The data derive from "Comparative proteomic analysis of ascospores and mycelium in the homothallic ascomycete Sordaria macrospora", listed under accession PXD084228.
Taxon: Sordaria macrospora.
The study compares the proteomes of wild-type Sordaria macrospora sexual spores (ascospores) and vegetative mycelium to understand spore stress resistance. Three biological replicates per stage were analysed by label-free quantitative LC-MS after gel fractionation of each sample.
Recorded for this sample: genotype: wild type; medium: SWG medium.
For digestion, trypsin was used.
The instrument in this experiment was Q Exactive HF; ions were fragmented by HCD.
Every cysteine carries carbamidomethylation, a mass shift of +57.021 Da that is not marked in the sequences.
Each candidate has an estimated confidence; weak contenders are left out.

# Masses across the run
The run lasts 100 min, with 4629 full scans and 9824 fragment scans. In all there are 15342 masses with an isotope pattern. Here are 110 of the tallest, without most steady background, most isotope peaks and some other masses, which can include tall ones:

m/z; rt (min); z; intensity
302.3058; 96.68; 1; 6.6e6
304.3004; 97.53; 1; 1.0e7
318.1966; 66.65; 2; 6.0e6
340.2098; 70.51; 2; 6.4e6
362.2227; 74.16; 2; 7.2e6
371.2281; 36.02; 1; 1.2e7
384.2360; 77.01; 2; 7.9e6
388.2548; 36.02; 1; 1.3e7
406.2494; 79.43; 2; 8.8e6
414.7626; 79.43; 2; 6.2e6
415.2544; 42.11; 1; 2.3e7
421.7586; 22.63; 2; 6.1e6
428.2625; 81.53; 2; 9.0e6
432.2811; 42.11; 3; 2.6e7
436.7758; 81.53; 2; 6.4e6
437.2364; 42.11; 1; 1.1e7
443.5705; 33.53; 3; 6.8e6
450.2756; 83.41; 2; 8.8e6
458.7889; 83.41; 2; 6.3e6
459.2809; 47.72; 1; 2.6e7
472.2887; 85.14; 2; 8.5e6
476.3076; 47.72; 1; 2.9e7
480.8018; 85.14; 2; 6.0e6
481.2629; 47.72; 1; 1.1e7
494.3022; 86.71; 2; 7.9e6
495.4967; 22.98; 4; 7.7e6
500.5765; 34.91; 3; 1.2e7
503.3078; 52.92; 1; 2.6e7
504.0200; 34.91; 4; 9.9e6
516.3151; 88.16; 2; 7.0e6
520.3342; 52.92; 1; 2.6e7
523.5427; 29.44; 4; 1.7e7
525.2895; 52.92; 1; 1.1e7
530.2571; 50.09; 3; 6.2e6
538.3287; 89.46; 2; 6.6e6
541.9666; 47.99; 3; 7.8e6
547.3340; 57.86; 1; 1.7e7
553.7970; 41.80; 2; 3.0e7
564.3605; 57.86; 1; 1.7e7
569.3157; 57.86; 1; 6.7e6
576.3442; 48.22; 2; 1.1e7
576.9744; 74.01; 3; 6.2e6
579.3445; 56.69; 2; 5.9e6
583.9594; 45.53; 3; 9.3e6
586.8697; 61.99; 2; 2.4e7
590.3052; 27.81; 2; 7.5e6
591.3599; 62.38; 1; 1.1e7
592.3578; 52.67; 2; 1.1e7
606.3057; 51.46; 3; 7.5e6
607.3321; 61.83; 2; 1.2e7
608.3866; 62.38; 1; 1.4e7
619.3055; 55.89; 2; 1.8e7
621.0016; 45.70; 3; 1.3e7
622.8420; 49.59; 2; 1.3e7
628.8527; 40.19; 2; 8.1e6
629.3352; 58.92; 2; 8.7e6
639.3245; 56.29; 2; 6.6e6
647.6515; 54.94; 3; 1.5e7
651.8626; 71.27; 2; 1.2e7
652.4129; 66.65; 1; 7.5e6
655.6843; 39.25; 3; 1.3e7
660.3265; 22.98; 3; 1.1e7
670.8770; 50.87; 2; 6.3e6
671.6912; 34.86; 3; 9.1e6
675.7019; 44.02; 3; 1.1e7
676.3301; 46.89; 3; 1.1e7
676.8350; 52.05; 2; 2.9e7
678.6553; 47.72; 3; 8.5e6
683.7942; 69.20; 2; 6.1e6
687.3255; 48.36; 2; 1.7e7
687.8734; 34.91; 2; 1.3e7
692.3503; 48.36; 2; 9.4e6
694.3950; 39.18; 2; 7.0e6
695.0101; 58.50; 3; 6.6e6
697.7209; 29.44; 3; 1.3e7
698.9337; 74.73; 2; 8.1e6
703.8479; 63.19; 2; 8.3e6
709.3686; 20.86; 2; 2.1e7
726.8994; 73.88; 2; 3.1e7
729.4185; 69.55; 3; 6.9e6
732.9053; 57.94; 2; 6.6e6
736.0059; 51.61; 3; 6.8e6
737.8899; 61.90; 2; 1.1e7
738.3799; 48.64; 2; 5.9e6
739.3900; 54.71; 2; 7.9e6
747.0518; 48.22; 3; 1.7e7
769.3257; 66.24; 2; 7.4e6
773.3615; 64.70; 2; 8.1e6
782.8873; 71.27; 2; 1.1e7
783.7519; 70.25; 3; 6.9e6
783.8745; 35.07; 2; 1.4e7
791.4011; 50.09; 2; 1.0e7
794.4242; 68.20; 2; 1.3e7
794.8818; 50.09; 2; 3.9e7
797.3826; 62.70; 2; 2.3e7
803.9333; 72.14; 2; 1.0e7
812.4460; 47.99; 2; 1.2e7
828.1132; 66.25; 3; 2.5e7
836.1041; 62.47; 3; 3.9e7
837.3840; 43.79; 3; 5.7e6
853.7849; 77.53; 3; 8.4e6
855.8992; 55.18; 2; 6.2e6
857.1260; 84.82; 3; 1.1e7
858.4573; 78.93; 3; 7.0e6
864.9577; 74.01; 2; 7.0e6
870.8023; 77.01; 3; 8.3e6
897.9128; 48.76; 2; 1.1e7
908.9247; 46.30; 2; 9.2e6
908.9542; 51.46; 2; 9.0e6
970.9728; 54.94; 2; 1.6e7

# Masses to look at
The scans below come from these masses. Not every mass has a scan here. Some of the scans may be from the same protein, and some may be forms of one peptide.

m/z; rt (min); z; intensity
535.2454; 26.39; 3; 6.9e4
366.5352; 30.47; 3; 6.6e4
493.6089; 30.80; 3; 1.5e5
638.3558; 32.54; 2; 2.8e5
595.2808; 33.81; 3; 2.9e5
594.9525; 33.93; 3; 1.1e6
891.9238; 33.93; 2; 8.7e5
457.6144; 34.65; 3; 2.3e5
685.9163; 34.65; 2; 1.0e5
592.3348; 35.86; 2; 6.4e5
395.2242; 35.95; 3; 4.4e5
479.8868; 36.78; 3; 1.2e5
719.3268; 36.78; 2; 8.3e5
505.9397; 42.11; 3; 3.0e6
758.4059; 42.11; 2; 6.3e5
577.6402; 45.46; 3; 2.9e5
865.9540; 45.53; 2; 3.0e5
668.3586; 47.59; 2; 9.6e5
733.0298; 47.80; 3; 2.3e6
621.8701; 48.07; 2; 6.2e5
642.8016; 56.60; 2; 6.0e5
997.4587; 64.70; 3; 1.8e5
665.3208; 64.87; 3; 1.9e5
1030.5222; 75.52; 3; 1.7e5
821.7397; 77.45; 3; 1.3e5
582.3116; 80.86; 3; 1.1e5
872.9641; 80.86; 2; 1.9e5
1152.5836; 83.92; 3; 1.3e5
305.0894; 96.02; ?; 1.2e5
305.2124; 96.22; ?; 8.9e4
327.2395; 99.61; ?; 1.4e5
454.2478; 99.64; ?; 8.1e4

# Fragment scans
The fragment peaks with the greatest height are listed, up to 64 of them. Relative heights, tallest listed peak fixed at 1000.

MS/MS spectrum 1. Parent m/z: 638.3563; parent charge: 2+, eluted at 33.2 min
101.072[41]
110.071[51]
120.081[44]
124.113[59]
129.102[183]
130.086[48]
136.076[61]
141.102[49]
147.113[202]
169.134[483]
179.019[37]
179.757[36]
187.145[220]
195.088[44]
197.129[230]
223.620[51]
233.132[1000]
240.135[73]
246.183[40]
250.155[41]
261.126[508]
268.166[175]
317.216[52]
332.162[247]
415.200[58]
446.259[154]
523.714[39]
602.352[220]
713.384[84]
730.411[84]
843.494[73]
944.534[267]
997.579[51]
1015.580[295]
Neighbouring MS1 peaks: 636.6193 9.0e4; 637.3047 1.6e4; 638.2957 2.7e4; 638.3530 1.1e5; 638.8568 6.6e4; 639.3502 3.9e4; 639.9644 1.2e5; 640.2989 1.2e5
Matched peaks: y1 +K at 147.113, y2 +V at 246.183, y3 +A at 317.216, y4 +E at 446.259, y6 +GV at 602.352, y7 +Q at 730.411, y8 +L at 843.494, y9 +T at 944.534, y10 +A at 1015.580, b2 +M(+15.99)L at 261.126, b3 +A at 332.162, y1-18 at 129.102, y1-17 at 130.086, y7-17 at 713.384, y10-18 at 997.579, b2-64 at 197.129, b3-64 at 268.166, b4-18 at 415.200, a2 at 233.132, Q immonium at 101.072
Sequence: M(+15.99)LATLQGVEAVK
Estimated confidence: secure, 99%
Source protein: ATP-dependent 6-phosphofructokinase (SMACR_01314, A0A8S8ZWE2)

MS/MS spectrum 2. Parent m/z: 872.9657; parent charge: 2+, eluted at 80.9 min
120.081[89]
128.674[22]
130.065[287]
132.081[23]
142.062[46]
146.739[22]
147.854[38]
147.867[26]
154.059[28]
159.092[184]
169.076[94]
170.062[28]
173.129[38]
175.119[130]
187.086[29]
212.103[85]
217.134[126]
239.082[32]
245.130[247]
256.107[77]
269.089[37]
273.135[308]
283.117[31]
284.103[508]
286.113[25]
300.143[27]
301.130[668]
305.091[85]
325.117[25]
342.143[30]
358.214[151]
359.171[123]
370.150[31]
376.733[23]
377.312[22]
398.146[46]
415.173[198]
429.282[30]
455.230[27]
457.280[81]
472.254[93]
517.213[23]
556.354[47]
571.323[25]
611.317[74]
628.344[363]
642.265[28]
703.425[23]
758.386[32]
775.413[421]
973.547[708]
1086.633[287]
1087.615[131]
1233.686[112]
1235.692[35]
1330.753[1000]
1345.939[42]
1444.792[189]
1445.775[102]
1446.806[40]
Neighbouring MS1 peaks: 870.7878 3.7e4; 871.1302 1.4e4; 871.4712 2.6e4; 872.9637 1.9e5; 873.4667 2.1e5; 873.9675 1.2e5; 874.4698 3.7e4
Matched peaks: y1 +R at 175.119, y5 at 628.344, y6 +F at 775.413, y8 +VV at 973.547, y9 +I at 1086.633, y10 +F at 1233.686, y11 +P at 1330.753, y12 +N at 1444.792, b2 +NW at 301.130, b3 +N at 415.173, y5-17 at 611.317, y6-17 at 758.386, b2-18 at 283.117, b2-17 at 284.103, b3-17 at 398.146, b5-17 at 642.265, a2 at 273.135, int NP at 212.103, int PF-28 at 217.134, int PF at 245.130, int PFI at 358.214, int NPF at 359.171, int PFIV at 457.280, int NPFI at 472.254, int PFIVV at 556.354, F immonium at 120.081, W immonium at 159.092
Sequence: NWNPFIVVFPLNER
Estimated confidence: secure, 99%
Source protein: FAD-binding PCMH-type domain-containing protein (SMACR_07193, A0A8S8ZNW0)

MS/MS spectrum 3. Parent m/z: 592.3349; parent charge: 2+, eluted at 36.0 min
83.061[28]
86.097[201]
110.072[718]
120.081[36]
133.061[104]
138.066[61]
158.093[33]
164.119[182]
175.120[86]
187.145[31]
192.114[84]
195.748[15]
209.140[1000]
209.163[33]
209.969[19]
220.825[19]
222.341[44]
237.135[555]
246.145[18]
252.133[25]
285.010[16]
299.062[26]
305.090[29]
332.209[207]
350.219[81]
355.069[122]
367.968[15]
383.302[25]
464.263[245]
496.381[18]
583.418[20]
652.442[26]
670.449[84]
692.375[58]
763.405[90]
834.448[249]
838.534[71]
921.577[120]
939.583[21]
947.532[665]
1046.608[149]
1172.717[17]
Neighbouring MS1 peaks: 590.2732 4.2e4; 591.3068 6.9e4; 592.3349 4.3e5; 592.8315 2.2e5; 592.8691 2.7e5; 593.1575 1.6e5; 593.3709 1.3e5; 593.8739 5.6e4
Matched peaks: y1 +R at 175.120, y4 +FAA at 464.263, y6 +LD at 692.375, y7 +A at 763.405, y8 +A at 834.448, y9 +I at 947.532, y10 +V at 1046.608, b2 +HV at 237.135, b3 +I at 350.219, y1-17 at 158.093, b3-18 at 332.209, a2 at 209.140, L/I immonium at 86.097, H immonium at 110.072, F immonium at 120.081
Sequence: HVIAALDFAAR
Estimated confidence: secure, 99%
Source protein: FAD-binding PCMH-type domain-containing protein (SMACR_07193, A0A8S8ZNW0)

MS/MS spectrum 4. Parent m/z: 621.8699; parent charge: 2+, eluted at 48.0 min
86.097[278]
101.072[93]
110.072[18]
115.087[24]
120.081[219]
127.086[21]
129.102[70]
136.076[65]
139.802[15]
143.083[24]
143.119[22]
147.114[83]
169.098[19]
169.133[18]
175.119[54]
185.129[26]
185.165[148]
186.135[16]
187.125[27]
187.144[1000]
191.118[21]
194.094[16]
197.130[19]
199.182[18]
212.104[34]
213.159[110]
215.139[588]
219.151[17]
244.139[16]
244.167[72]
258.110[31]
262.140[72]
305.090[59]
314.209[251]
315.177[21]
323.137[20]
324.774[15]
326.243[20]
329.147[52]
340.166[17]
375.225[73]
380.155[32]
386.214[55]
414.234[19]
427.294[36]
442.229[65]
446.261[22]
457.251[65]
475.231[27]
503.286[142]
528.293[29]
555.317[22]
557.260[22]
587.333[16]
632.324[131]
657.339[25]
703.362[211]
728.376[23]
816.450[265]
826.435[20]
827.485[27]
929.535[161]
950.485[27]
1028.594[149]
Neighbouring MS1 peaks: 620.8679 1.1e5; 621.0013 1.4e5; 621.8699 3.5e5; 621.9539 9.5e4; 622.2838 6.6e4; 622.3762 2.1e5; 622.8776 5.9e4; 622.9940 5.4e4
Matched peaks: y1 +K at 147.114, y2 +D at 262.140, y3 +L at 375.225, y4 +A at 446.261, y5 +G at 503.286, y6 +E at 632.324, y7 +A at 703.362, y8 +I at 816.450, y9 +I at 929.535, y10 +V at 1028.594, b2 +TI at 215.139, b3 +V at 314.209, b4 +I at 427.294, y1-18 at 129.102, b2-18 at 197.130, a2 at 187.144, int IA at 185.129, int IV-28 at 185.165, int IV at 213.159, int AEG at 258.110, int IVI at 326.243, int AEGA at 329.147, L/I immonium at 86.097
Sequence: TIVIIAEGALDK
Estimated confidence: secure, 99%
Source protein: ATP-dependent 6-phosphofructokinase (SMACR_01314, A0A8S8ZWE2)

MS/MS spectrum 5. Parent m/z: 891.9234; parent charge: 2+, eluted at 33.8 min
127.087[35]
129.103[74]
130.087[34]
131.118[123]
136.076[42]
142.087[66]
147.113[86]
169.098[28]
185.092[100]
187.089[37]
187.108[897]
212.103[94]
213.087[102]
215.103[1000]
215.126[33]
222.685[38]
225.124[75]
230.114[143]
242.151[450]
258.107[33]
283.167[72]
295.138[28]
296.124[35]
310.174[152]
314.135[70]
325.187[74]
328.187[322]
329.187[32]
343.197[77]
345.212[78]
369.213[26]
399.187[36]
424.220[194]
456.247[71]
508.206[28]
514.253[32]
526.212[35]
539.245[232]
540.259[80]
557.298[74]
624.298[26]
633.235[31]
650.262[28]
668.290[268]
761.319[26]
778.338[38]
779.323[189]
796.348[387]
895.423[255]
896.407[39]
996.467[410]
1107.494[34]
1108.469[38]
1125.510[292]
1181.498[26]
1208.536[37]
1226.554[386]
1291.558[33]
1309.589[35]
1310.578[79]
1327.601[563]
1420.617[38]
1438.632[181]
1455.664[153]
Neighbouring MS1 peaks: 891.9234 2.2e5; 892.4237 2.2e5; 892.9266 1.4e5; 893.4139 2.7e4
Matched peaks: y1 +K at 147.113, y2 +Y at 310.174, y3 +N at 424.220, y4 +D at 539.245, y5 +E at 668.290, y6 +Q at 796.348, y7 +V at 895.423, y8 +T at 996.467, y9 +E at 1125.510, y10 +T at 1226.554, y11 +T at 1327.601, y12 +Q at 1455.664, b2 +DV at 215.103, b3 +L at 328.187, b4 +Q at 456.247, b5 +T at 557.298, y1-18 at 129.103, y1-17 at 130.087, y6-18 at 778.338, y6-17 at 779.323, y9-18 at 1107.494, y10-18 at 1208.536, y11-18 at 1309.589, y11-17 at 1310.578, y12-17 at 1438.632, a2 at 187.108, int QT-18 at 212.103, int QT at 230.114, int LQ at 242.151, int QE at 258.107, int LQT-18 at 325.187, int LQT at 343.197, Y immonium at 136.076
Sequence: DVLQTTETVQEDNYK
Estimated confidence: secure, 99%
Source protein: FAD-binding PCMH-type domain-containing protein (SMACR_07193, A0A8S8ZNW0)

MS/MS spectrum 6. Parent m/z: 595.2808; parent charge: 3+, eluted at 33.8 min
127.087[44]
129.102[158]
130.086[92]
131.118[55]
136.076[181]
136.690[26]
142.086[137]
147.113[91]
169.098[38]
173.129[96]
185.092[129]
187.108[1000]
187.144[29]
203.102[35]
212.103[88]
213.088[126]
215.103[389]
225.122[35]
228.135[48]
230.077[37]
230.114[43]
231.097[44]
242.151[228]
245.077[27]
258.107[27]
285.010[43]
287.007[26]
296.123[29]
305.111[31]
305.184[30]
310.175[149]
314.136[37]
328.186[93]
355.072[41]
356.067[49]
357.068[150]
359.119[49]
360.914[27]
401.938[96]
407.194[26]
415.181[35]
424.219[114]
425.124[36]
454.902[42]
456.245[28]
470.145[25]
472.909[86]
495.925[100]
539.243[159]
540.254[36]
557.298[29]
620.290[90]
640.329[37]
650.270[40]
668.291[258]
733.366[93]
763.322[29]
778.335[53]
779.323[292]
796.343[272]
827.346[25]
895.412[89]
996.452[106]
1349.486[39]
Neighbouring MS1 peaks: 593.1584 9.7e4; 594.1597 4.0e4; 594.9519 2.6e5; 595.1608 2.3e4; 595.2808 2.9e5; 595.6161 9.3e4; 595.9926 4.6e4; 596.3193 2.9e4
Matched peaks: y1 +K at 147.113, y2 +Y at 310.175, y3 +N at 424.219, y4 +D at 539.243, y5 +E at 668.291, y6 +Q at 796.343, y7 +V at 895.412, y8 +T at 996.452, b2 +DV at 215.103, b3 +L at 328.186, b4 +Q at 456.245, b5 +T at 557.298, y1-18 at 129.102, y1-17 at 130.086, y3-17 at 407.194, y5-18 at 650.270, y6-18 at 778.335, y6-17 at 779.323, b6-18 at 640.329, a2 at 187.108, int TT-18 at 185.092, int TT at 203.102, int QT-18 at 212.103, int TE-18 at 213.088, int VQ at 228.135, int DN at 230.077, int QT at 230.114, int TE at 231.097, int LQ at 242.151, int ED at 245.077, int QE at 258.107, int EDN at 359.119, Y immonium at 136.076
Sequence: DVLQTTETVQEDNYK picked at isotope +1
Estimated confidence: probable, 90%
Source protein: FAD-binding PCMH-type domain-containing protein (SMACR_07193, A0A8S8ZNW0)

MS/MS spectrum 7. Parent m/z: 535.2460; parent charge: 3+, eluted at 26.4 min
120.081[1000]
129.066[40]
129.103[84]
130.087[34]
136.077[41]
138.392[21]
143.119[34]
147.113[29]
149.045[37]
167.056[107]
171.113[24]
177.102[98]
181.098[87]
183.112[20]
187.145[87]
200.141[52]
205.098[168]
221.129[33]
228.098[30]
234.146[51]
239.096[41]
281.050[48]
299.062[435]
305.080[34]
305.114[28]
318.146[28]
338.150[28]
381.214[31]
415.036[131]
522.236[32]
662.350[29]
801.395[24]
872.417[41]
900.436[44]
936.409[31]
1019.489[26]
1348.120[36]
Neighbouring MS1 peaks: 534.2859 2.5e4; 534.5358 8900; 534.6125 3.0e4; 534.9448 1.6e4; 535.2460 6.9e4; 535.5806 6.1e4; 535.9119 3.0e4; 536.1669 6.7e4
Matched peaks: y1 +K at 147.113, y2 +S at 234.146, y3 +F at 381.214, b2 +FG at 205.098, y1-18 at 129.103, y1-17 at 130.087, y7-64 at 801.395, a2 at 177.102, int GA at 129.066, F immonium at 120.081
Sequence: FGAGSTFAEM(+15.99)HAFSK
Estimated confidence: probable, 90%
Source protein: FAD-binding PCMH-type domain-containing protein (SMACR_07193, A0A8S8ZNW0)

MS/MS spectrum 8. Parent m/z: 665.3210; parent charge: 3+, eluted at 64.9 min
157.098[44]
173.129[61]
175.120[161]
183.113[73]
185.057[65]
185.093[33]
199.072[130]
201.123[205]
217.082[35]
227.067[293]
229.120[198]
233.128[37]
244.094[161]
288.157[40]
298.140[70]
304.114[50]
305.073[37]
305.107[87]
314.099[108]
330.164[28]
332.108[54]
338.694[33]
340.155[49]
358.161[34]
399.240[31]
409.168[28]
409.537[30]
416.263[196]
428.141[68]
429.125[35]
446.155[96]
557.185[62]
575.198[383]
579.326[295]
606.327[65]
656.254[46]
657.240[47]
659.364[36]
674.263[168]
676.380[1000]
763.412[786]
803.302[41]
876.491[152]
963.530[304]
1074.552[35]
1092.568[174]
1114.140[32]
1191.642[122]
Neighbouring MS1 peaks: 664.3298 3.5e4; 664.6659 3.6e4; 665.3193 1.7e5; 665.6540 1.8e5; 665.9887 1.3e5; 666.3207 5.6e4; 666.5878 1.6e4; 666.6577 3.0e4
Matched peaks: y1 +R at 175.120, y4 +GLA at 416.263, y5 +Y at 579.326, y6 +P at 676.380, y6^2 at 338.694, y7 +S at 763.412, y8 +I at 876.491, y9 +S at 963.530, y10 +E at 1092.568, y11 +V at 1191.642, b3 +(+42.01)-SDS at 332.108, b4 +N at 446.155, b5 +E at 575.198, b6 +V at 674.263, b7 +E at 803.302, y4-17 at 399.240, y10-18 at 1074.552, b2-18 at 227.067, b3-18 at 314.099, b4-18 at 428.141, b4-17 at 429.125, b5-18 at 557.185, b6-18 at 656.254, b6-17 at 657.240, a2 at 217.082, a3 at 304.114, int SP-28 at 157.098, int SI-28 at 173.129, int SI-18 at 183.113, int SP at 185.093, int SI at 201.123, int EV at 229.120, int NE at 244.094, int SIS at 288.157, int EVE at 358.161
Sequence: (+42.01)-SDSNEVEVESISPYGLAR
Estimated confidence: secure, 99%
Source protein: Phosphoketolase (SMACR_06396, A0A8S8ZI62)

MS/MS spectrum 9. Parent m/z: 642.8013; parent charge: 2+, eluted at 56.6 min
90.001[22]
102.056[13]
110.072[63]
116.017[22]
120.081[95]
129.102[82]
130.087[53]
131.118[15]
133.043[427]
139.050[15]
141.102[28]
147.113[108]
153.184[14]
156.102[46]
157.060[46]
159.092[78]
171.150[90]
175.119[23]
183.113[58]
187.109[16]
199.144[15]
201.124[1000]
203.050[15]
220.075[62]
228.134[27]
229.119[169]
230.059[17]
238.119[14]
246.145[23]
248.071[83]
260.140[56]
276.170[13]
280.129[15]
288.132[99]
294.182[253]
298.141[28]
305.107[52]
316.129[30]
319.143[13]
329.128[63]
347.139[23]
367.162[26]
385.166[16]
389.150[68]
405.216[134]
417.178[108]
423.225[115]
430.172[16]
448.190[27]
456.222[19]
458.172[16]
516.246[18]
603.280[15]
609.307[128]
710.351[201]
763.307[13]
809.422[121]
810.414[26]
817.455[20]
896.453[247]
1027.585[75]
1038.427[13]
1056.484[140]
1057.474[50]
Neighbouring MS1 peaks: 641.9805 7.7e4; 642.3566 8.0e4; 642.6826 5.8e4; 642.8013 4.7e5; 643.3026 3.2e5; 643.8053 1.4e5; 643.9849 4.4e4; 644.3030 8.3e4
Matched peaks: y1 +K at 147.113, y2 +F at 294.182, y3 +E at 423.225, y4 +W at 609.307, y5 +T at 710.351, y6 +V at 809.422, y6^2 at 405.216, y7 +S at 896.453, y8 +C at 1056.484, b2 +DL at 229.119, b3 +C at 389.150, y1-18 at 129.102, y1-17 at 130.087, y2-18 at 276.170, b4-18 at 458.172, a2 at 201.124, int SV at 187.109, int CS-28 at 220.075, int CS-18 at 230.059, int CS at 248.071, int WE at 316.129, int CSV-18 at 329.128, int CSV at 347.139, int TWE at 417.178, int CSVT at 448.190, int VTWE at 516.246, E immonium at 102.056, F immonium at 120.081, C(cam) immonium at 133.043, W immonium at 159.092
Sequence: DLCSVTWEFK
Estimated confidence: secure, 99%
Source protein: FAD-binding PCMH-type domain-containing protein (SMACR_07193, A0A8S8ZNW0)

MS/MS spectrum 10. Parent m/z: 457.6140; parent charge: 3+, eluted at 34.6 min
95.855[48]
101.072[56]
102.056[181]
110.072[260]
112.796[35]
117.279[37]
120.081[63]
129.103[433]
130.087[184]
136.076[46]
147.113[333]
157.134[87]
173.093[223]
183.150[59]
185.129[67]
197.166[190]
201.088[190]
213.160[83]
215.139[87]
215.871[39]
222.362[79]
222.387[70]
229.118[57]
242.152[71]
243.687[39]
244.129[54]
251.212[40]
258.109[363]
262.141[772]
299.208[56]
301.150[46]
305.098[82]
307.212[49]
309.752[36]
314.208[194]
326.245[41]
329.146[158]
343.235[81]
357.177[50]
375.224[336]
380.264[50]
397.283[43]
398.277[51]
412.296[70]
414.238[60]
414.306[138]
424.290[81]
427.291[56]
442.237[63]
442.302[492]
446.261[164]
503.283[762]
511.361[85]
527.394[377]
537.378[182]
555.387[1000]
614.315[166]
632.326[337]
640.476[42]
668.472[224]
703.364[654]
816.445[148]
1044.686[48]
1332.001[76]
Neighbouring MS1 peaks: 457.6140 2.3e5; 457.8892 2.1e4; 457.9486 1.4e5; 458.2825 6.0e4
Relative to scan 4, this peptide measures about 128.09 Da heavier. Shared peaks include that scan's y1, y2, y3, y4, y5, y6, y7 and y8. Moved by the same mass: that scan's b2 to 343.235 (b3 here), b3 to 442.302 (b4 here), b4 to 555.387 (b5 here).
Matched peaks: y1 +K at 147.113, y2 +D at 262.141, y3 +L at 375.224, y4 +A at 446.261, y5 +G at 503.283, y6 +E at 632.326, y7 +A at 703.364, y8 +I at 816.445, b3 +KTI at 343.235, b4 +V at 442.302, b5 +I at 555.387, b6 +I at 668.472, y1-18 at 129.103, y1-17 at 130.087, y2-18 at 244.129, y6-18 at 614.315, b4-18 at 424.290, b5-18 at 537.378, a4 at 414.306, a5 at 527.394, a6 at 640.476, int IA-28 at 157.134, int AE-28 at 173.093, int IA at 185.129, int AE at 201.088, int IV at 213.160, int TI at 215.139, int LD at 229.118, int GAL at 242.152, int AEG at 258.109, int TIV at 314.208, int IVI at 326.245, int AEGA at 329.146, int GALD at 357.177, int VIIA at 397.283, int TIVI at 427.291, E immonium at 102.056
Sequence: KTIVIIAEGALDK
Estimated confidence: secure, 99%
Source protein: ATP-dependent 6-phosphofructokinase (SMACR_01314, A0A8S8ZWE2)

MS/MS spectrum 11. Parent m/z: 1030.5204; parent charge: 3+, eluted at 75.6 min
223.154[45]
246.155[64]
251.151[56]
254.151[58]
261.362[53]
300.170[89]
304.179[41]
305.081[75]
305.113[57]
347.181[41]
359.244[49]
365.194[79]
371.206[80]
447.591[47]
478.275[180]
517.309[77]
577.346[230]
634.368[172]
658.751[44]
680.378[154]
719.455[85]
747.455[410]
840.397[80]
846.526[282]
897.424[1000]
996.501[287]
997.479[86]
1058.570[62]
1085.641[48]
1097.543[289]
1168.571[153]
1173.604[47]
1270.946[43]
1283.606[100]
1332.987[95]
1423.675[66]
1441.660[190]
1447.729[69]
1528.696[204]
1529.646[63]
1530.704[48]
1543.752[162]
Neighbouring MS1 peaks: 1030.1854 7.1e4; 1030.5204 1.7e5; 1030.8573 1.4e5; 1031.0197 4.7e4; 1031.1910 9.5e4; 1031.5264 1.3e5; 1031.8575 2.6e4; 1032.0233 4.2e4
Matched peaks: y2 +AR at 246.155, y3 +L at 359.244, y5 +SA at 517.309, y6 +Y at 680.378, y7 +C at 840.397, y8 +G at 897.424, y9 +V at 996.501, y10 +T at 1097.543, y11 +A at 1168.571, y12 +D at 1283.606, y14 +GT at 1441.660, y15 +S at 1528.696, b2 +HL at 251.151, b3 +N at 365.194, b4 +I at 478.275, b5 +V at 577.346, b6 +G at 634.368, b7 +I at 747.455, b8 +V at 846.526, b14 at 1447.729, y14-18 at 1423.675, b3-18 at 347.181, b11-18 at 1085.641, a2 at 223.154, a7 at 719.455
Sequence: HLNIVGIVGSIDNDLSGTDATVGCYSALAR picked at isotope +1
Estimated confidence: probable, 90%
Other candidates: HLNIVGIVGSIDN(+0.98)DLSGTDATVGCYSALAR, outside chance, 10%
Source protein: ATP-dependent 6-phosphofructokinase (SMACR_01314, A0A8S8ZWE2)

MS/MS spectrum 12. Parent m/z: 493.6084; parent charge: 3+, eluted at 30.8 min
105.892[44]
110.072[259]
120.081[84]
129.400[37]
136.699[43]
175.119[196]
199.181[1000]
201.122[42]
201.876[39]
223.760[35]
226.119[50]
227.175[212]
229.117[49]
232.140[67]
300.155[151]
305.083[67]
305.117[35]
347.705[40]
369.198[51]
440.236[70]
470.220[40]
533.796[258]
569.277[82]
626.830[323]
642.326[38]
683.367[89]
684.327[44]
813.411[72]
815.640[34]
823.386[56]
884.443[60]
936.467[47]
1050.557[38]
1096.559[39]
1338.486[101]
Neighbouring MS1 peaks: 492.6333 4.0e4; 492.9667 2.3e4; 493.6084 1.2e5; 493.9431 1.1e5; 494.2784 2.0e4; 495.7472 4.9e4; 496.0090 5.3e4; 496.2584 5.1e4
Matched peaks: y1 +R at 175.119, y2 +G at 232.140, y3 +H at 369.198, y4 +A at 440.236, y5 +E at 569.277, y9^2 at 533.796, y11^2 +AD at 626.830, y12^2 +I at 683.367, b2 +LI at 227.175, y7-17 at 823.386, y8-17 at 936.467, a2 at 199.181, int DI-28 at 201.122, int DI at 229.117, int IAD at 300.155, H immonium at 110.072
Sequence: LIADILRDEAHGR
Estimated confidence: secure, 99%
Source protein: ATP-dependent 6-phosphofructokinase (SMACR_01314, A0A8S8ZWE2)

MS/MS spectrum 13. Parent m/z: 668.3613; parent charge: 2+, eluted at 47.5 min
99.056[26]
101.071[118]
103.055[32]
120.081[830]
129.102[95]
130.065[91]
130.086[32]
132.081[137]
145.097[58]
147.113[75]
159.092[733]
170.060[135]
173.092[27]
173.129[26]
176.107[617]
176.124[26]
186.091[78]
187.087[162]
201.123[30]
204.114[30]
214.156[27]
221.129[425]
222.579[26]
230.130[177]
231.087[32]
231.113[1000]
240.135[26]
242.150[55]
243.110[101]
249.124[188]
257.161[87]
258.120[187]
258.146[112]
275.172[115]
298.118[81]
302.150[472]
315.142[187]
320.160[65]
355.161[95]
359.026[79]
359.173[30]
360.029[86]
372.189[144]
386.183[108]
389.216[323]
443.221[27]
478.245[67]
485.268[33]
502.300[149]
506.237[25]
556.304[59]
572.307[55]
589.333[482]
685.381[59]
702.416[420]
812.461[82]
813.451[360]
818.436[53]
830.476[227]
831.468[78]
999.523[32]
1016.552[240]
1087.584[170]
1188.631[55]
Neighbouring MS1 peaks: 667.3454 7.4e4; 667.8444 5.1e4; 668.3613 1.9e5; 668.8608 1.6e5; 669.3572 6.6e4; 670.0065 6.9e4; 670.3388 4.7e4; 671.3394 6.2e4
Matched peaks: y1 +K at 147.113, y2 +Q at 275.172, y3 +N at 389.216, y4 +L at 502.300, y5 +S at 589.333, y6 +L at 702.416, y7 +Q at 830.476, y8 +W at 1016.552, y9 +A at 1087.584, y10 +T at 1188.631, b2 +FT at 249.124, b3 +A at 320.160, b4 +W at 506.237, y1-18 at 129.102, y1-17 at 130.086, y2-18 at 257.161, y2-17 at 258.146, y3-17 at 372.189, y4-17 at 485.268, y5-17 at 572.307, y6-17 at 685.381, y7-18 at 812.461, y7-17 at 813.451, y8-17 at 999.523, b2-18 at 231.113, b3-18 at 302.150, a2 at 221.129, a4 at 478.245, int TA-28 at 145.097, int TA at 173.092, int LS-28 at 173.129, int LS at 201.123, int QL-28 at 214.156, int QL at 242.150, int NQ at 243.110, int TAW at 359.173, int AWQ at 386.183, Q immonium at 101.071, F immonium at 120.081, W immonium at 159.092
Sequence: FTAWQLSLNQK
Estimated confidence: secure, 99%
Source protein: FAD-binding PCMH-type domain-containing protein (SMACR_07193, A0A8S8ZNW0)

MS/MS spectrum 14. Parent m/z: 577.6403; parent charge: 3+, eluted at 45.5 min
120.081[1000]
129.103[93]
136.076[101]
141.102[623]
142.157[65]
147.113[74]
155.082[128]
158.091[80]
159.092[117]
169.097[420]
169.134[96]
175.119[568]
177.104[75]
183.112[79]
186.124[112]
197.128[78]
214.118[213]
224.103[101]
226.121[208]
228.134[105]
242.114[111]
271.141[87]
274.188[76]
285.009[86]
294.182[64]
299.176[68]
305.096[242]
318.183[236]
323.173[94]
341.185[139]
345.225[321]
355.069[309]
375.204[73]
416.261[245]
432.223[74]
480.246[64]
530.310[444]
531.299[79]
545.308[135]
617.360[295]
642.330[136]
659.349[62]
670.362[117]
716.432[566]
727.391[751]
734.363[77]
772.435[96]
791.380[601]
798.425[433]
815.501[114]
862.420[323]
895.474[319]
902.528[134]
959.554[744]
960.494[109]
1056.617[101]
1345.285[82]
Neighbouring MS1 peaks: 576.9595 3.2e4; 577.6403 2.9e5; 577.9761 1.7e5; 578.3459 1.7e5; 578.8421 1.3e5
Matched peaks: y1 +R at 175.119, y2 +V at 274.188, y3 +A at 345.225, y4 +A at 416.261, y5 +N at 530.310, y7 +GM(+15.99) at 734.363, y8 +G at 791.380, y9 +A at 862.420, b3 +IGF at 318.183, b5 +IN at 545.308, b8 +VGA at 772.435, y1-17 at 158.091, y7-64 at 670.362, y9-64 at 798.425, y10-64 at 895.474, int GAP at 226.121, int VGA at 228.134, int NVG at 271.141, int FIN at 375.204, int GFIN at 432.223, F immonium at 120.081
Sequence: IGFINVGAPAGGM(+15.99)NAAVR
Estimated confidence: secure, 99%
Source protein: ATP-dependent 6-phosphofructokinase (SMACR_01314, A0A8S8ZWE2)
Probably mixed in: VPGSVVSLIER [z=2] - b2 at 197.128, b4 at 341.185, y5 at 617.360, y6 at 716.432, y7 at 815.501, y8 at 902.528, y9 at 959.554

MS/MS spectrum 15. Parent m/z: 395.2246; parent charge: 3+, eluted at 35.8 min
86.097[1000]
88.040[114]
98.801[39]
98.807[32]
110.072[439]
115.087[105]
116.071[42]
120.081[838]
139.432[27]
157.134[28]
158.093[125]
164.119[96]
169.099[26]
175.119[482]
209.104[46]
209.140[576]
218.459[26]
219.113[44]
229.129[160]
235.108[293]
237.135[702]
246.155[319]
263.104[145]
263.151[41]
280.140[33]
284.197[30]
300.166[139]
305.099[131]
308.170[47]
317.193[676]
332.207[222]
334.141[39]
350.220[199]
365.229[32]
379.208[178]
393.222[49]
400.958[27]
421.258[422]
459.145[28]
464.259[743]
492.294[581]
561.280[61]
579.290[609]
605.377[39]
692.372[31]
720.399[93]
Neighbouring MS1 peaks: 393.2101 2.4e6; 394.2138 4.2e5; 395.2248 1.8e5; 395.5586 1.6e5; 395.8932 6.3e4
The same neutral mass as scan 3, at another charge and at about the same time. The peaks in common include that scan's b2, b3, y1, y4 and y6.
Matched peaks: y1 +R at 175.119, y2 +A at 246.155, y3 +A at 317.193, y4 +F at 464.259, y5 +D at 579.290, y6 +L at 692.372, b2 +HV at 237.135, b3 +I at 350.220, b4 +A at 421.258, b5 +A at 492.294, b6 +L at 605.377, b7 +D at 720.399, y1-17 at 158.093, y2-17 at 229.129, y3-17 at 300.166, y5-18 at 561.280, b3-18 at 332.207, a2 at 209.140, int FA at 219.113, int DF-28 at 235.108, int DF at 263.104, int VIA at 284.197, int DFA at 334.141, L/I immonium at 86.097, D immonium at 88.040, H immonium at 110.072, F immonium at 120.081
Sequence: HVIAALDFAAR
Estimated confidence: secure, 99%
Source protein: FAD-binding PCMH-type domain-containing protein (SMACR_07193, A0A8S8ZNW0)

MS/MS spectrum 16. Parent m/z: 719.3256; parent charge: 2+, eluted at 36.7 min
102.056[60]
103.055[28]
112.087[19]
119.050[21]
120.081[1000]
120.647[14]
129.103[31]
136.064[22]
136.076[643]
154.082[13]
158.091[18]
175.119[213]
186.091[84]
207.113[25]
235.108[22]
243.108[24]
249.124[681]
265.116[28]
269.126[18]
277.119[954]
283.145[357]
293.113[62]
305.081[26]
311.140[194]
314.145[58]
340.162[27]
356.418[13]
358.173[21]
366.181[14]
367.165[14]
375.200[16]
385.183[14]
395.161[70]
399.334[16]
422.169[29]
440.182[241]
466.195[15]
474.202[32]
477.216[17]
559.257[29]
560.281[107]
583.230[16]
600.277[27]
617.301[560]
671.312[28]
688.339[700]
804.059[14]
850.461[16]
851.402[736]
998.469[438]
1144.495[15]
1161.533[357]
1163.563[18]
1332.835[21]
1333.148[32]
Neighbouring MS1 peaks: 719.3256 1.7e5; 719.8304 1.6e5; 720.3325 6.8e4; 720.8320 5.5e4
Matched peaks: y1 +R at 175.119, y3 +AE at 375.200, y5 +GQ at 560.281, y6 +G at 617.301, y7 +A at 688.339, y8 +Y at 851.402, y9 +F at 998.469, y10 +Y at 1161.533, b2 +FE at 277.119, b3 +Y at 440.182, y1-17 at 158.091, y3-17 at 358.173, y6-17 at 600.277, y7-17 at 671.312, b3-18 at 422.169, a2 at 249.124, int YA-28 at 207.113, int YA at 235.108, int GGQ at 243.108, int EY-28 at 265.116, int YF-28 at 283.145, int EY at 293.113, int YF at 311.140, int AGGQ at 314.145, int YFY at 474.202, E immonium at 102.056, R-17 immonium at 112.087, F immonium at 120.081, Y immonium at 136.076
Sequence: FEYFYAGGQAER
Estimated confidence: secure, 99%
Source protein: FAD-binding PCMH-type domain-containing protein (SMACR_07193, A0A8S8ZNW0)

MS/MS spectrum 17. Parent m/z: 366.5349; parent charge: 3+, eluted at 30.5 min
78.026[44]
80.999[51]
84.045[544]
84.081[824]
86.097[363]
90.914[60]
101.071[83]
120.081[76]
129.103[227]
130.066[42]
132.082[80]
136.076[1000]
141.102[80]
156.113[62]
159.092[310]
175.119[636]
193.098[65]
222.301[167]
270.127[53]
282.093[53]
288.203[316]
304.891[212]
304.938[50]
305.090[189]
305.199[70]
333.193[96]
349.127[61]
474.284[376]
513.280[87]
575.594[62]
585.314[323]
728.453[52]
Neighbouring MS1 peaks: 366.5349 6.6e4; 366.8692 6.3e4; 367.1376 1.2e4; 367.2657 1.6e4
Matched peaks: y1 +R at 175.119, y2 +L at 288.203, y3 +W at 474.284, b3 +KFG at 333.193, y4-17 at 585.314, a3 at 305.199, Q-17 immonium at 84.045, K-17 immonium at 84.081, L/I immonium at 86.097, Q immonium at 101.071, F immonium at 120.081, Y immonium at 136.076, W immonium at 159.092
Sequence: KFGYQWLR
Estimated confidence: favoured, 75%
Source protein: FAD-binding PCMH-type domain-containing protein (SMACR_07193, A0A8S8ZNW0), if the peptide is right

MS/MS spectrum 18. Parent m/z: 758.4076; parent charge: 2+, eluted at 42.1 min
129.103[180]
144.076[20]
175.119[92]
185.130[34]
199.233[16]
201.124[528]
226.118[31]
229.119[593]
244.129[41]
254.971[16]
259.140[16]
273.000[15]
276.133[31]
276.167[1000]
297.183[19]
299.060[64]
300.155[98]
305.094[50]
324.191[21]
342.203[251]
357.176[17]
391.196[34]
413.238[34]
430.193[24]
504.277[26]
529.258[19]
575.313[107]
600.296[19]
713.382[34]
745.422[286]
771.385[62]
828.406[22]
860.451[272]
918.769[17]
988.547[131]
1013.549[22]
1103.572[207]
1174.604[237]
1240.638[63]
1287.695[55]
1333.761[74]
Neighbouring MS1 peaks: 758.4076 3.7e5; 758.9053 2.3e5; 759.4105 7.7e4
Matched peaks: y1 +R at 175.119, y2 +T at 276.167, y3 +D at 391.196, y4 +L at 504.277, y5 +A at 575.313, y7 +GL at 745.422, y8 +D at 860.451, y9 +K at 988.547, y10 +D at 1103.572, y11 +A at 1174.604, y12 +L at 1287.695, b2 +DL at 229.119, b3 +L at 342.203, b4 +A at 413.238, b7 +DKD at 771.385, b8 +G at 828.406, b12 at 1240.638, y2-17 at 259.140, b3-18 at 324.191, a2 at 201.124, int LA at 185.130, int DK at 244.129, int LAD at 300.155, int DGLA at 357.176, int ADKD at 430.193
Sequence: DLLADKDGLALDTR
Estimated confidence: secure, 99%
Source protein: ATP-dependent 6-phosphofructokinase (SMACR_01314, A0A8S8ZWE2)

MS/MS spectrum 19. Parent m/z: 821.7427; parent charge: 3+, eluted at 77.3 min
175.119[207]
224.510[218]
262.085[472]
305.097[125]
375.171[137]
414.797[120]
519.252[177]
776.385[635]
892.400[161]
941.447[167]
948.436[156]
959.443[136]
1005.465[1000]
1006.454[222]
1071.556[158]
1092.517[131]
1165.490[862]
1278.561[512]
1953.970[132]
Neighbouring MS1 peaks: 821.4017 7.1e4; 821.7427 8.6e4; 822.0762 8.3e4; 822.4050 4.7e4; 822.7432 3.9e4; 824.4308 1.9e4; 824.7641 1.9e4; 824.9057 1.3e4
Matched peaks: y1 +R at 175.119, y5 at 519.252, y8 +GSL at 776.385, y10 +GD at 948.436, y11 +G at 1005.465, y12 +C at 1165.490, y13 +I at 1278.561, b2 +NM(+15.99) at 262.085, b3 +I at 375.171, b10 at 1071.556, b9-17 at 941.447
Sequence: NM(+15.99)ILNGIDALIICGGDGSLTGADR picked at isotope +1
Estimated confidence: favoured, 80%
Other candidates: NM(+15.99)ILN(+0.98)GIDALIICGGDGSLTGADR, outside chance, 10%
Source protein: ATP-dependent 6-phosphofructokinase (SMACR_01314, A0A8S8ZWE2)

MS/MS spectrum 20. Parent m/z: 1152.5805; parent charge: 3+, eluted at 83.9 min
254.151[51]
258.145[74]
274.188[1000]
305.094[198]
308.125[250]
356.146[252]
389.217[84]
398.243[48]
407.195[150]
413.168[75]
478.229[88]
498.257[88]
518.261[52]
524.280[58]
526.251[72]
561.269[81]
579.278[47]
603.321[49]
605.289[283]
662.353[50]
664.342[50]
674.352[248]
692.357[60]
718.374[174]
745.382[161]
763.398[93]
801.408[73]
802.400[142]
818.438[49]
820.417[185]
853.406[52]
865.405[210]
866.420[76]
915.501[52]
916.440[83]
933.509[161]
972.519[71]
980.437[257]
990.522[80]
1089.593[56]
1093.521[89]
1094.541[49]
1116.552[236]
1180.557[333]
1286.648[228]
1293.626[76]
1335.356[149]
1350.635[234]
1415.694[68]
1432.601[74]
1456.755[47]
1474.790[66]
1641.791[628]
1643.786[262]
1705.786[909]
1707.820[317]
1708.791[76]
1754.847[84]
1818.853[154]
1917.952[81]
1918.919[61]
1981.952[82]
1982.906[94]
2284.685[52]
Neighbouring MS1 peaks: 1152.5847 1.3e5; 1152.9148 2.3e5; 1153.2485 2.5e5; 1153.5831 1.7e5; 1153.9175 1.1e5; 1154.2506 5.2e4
Matched peaks: y2 +VR at 274.188, y3 +D at 389.217, y4 +E at 518.261, y5 +S at 605.289, y6 +L at 718.374, y7 +M(+15.99) at 865.405, y8 +D at 980.437, y9 +L at 1093.521, y10 +S at 1180.557, y11 +L at 1293.626, y12 +G at 1350.635, y15 +PEE at 1705.786, y15^2 at 853.406, y16 +L at 1818.853, y17 +Y at 1981.952, b3 +SGY at 308.125, b4 +V at 407.195, b5 +A at 478.229, b6 +T at 579.278, b7 +L at 692.357, b8 +A at 763.398, b9 +G at 820.417, b10 +L at 933.509, b11 +G at 990.522, b12 +V at 1089.593, b17 at 1474.790, y7-64 at 801.408, y8-64 at 916.440, y10-64 at 1116.552, y13-64 at 1415.694, y15-64 at 1641.791, y17-64 at 1917.952, b6-18 at 561.269, b7-18 at 674.352, b8-18 at 745.382, b9-18 at 802.400, b10-18 at 915.501, b11-18 at 972.519, b17-18 at 1456.755, int SAV at 258.145, int PEE at 356.146, int PEEG at 413.168, int PEEGL at 526.251
Sequence: SGYVATLAGLGVGASAVYLPEEGLSLDM(+15.99)LSEDVR
Estimated confidence: secure, 99%
Source protein: ATP-dependent 6-phosphofructokinase (SMACR_01314, A0A8S8ZWE2)

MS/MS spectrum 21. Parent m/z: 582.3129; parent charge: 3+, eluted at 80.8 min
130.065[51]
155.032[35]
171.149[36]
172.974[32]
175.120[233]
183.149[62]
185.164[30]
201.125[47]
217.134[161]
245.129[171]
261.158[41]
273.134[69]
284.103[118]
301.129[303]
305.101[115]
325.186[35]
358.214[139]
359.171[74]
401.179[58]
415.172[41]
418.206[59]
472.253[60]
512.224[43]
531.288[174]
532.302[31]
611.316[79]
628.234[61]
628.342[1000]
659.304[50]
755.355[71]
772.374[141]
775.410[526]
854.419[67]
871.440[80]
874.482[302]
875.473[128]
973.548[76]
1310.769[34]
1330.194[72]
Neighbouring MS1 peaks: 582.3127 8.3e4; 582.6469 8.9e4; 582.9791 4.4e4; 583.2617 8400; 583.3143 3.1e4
Same neutral mass as scan 2, at another charge and at about the same time. Shared peaks include scan 2's b2, b3, y1, y5, y6 and y8.
Matched peaks: y1 +R at 175.120, y3 +NE at 418.206, y4 +L at 531.288, y5 +P at 628.342, y6 +F at 775.410, y7 +V at 874.482, y8 +V at 973.548, b2 +NW at 301.129, b3 +N at 415.172, b4 +P at 512.224, b6 +FI at 772.374, b7 +V at 871.440, y3-17 at 401.179, y5-17 at 611.316, b2-17 at 284.103, b6-17 at 755.355, b7-17 at 854.419, a2 at 273.134, int PF-28 at 217.134, int PF at 245.129, int FI at 261.158, int PLN at 325.186, int PFI at 358.214, int NPF at 359.171, int NPFI at 472.253
Sequence: NWNPFIVVFPLNER
Estimated confidence: secure, 99%
Source protein: FAD-binding PCMH-type domain-containing protein (SMACR_07193, A0A8S8ZNW0)

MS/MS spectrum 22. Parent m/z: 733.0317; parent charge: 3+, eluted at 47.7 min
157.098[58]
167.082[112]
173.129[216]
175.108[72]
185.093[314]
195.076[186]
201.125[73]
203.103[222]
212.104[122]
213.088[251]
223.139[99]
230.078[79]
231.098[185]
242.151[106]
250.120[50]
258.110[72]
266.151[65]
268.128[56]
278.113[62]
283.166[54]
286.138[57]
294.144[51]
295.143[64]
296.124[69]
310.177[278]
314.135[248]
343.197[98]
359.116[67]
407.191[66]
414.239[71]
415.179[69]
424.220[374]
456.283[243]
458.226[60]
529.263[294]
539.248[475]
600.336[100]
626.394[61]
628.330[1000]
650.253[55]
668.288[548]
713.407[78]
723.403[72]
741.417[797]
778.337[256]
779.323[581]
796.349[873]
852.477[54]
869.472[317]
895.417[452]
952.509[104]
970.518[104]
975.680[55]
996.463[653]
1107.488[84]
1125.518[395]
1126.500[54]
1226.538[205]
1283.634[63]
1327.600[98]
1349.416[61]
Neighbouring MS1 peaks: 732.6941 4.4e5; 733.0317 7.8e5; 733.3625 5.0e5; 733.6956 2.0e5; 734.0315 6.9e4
Matched peaks: y2 +YK at 310.177, y3 +N at 424.220, y4 +D at 539.248, y5 +E at 668.288, y6 +Q at 796.349, y7 +V at 895.417, y8 +T at 996.463, y9 +E at 1125.518, y10 +T at 1226.538, y11 +T at 1327.600, b3 +DGL at 286.138, b4 +K at 414.239, b5 +D at 529.263, b6 +V at 628.330, b7 +L at 741.417, b8 +Q at 869.472, b9 +T at 970.518, y3-17 at 407.191, y6-18 at 778.337, y6-17 at 779.323, y9-18 at 1107.488, b3-18 at 268.128, b7-18 at 723.403, b9-18 at 952.509, b12-18 at 1283.634, a6 at 600.336, int TV-28 at 173.129, int TT-28 at 175.108, int TT-18 at 185.093, int TV at 201.125, int TT at 203.103, int TE-18 at 213.088, int DN at 230.078, int TE at 231.098, int LQ at 242.151, int NY-28 at 250.120, int QE at 258.110, int NY at 278.113, int KDV at 343.197, int LKDV at 456.283, int ETVQ at 458.226
Sequence: DGLKDVLQTTETVQEDNYK picked at isotope +1
Estimated confidence: secure, 99%
Source protein: FAD-binding PCMH-type domain-containing protein (SMACR_07193, A0A8S8ZNW0)

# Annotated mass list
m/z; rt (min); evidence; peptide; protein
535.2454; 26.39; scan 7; FGAGSTFAEM(+15.99)HAFSK; FAD-binding PCMH-type domain-containing protein (A0A8S8ZNW0)
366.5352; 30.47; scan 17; KFGYQWLR (uncertain); FAD-binding PCMH-type domain-containing protein (A0A8S8ZNW0), if the peptide is right
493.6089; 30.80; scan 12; LIADILRDEAHGR; ATP-dependent 6-phosphofructokinase (A0A8S8ZWE2)
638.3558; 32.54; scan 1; M(+15.99)LATLQGVEAVK; ATP-dependent 6-phosphofructokinase (A0A8S8ZWE2)
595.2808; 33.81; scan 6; DVLQTTETVQEDNYK picked at isotope +1; FAD-binding PCMH-type domain-containing protein (A0A8S8ZNW0)
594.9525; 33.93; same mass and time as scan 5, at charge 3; DVLQTTETVQEDNYK; FAD-binding PCMH-type domain-containing protein (A0A8S8ZNW0)
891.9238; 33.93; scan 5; DVLQTTETVQEDNYK; FAD-binding PCMH-type domain-containing protein (A0A8S8ZNW0)
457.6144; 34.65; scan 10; KTIVIIAEGALDK; ATP-dependent 6-phosphofructokinase (A0A8S8ZWE2)
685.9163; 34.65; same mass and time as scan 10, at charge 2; KTIVIIAEGALDK; ATP-dependent 6-phosphofructokinase (A0A8S8ZWE2)
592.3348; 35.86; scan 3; HVIAALDFAAR; FAD-binding PCMH-type domain-containing protein (A0A8S8ZNW0)
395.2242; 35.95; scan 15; HVIAALDFAAR; FAD-binding PCMH-type domain-containing protein (A0A8S8ZNW0)
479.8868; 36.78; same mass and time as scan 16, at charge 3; FEYFYAGGQAER; FAD-binding PCMH-type domain-containing protein (A0A8S8ZNW0)
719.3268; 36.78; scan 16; FEYFYAGGQAER; FAD-binding PCMH-type domain-containing protein (A0A8S8ZNW0)
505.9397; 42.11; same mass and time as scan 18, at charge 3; DLLADKDGLALDTR; ATP-dependent 6-phosphofructokinase (A0A8S8ZWE2)
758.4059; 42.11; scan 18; DLLADKDGLALDTR; ATP-dependent 6-phosphofructokinase (A0A8S8ZWE2)
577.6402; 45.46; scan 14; IGFINVGAPAGGM(+15.99)NAAVR; ATP-dependent 6-phosphofructokinase (A0A8S8ZWE2)
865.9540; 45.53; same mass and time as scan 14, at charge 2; IGFINVGAPAGGM(+15.99)NAAVR; ATP-dependent 6-phosphofructokinase (A0A8S8ZWE2)
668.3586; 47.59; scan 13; FTAWQLSLNQK; FAD-binding PCMH-type domain-containing protein (A0A8S8ZNW0)
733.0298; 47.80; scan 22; DGLKDVLQTTETVQEDNYK picked at isotope +1; FAD-binding PCMH-type domain-containing protein (A0A8S8ZNW0)
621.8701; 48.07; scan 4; TIVIIAEGALDK; ATP-dependent 6-phosphofructokinase (A0A8S8ZWE2)
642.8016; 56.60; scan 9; DLCSVTWEFK; FAD-binding PCMH-type domain-containing protein (A0A8S8ZNW0)
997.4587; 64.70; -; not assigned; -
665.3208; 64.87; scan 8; (+42.01)-SDSNEVEVESISPYGLAR; Phosphoketolase (A0A8S8ZI62)
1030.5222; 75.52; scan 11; HLNIVGIVGSIDNDLSGTDATVGCYSALAR picked at isotope +1; ATP-dependent 6-phosphofructokinase (A0A8S8ZWE2)
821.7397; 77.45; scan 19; NM(+15.99)ILNGIDALIICGGDGSLTGADR picked at isotope +1 (uncertain); ATP-dependent 6-phosphofructokinase (A0A8S8ZWE2)
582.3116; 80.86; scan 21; NWNPFIVVFPLNER; FAD-binding PCMH-type domain-containing protein (A0A8S8ZNW0)
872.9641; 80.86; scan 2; NWNPFIVVFPLNER; FAD-binding PCMH-type domain-containing protein (A0A8S8ZNW0)
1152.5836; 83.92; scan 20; SGYVATLAGLGVGASAVYLPEEGLSLDM(+15.99)LSEDVR; ATP-dependent 6-phosphofructokinase (A0A8S8ZWE2)
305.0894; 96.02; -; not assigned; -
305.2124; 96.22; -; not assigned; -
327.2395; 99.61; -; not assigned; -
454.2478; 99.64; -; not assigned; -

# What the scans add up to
- Scans 1, 4, 10, 11, 12, 14, 18, 19 and 20: 9 peptides of ATP-dependent 6-phosphofructokinase (SMACR_01314, A0A8S8ZWE2). These scans cover residues 152-175, 203-232, 305-317, 329-342, 361-372, 457-474, 638-671 and 704-716 of its 844 residues.
- Scans 2, 3, 5, 6, 7, 9, 13, 15, 16, 21 and 22: 8 peptides of FAD-binding PCMH-type domain-containing protein (SMACR_07193, A0A8S8ZNW0). These scans cover residues 159-183, 238-252, 382-392, 411-432 and 439-457 of its 658 residues. Scan 17 may belong here too.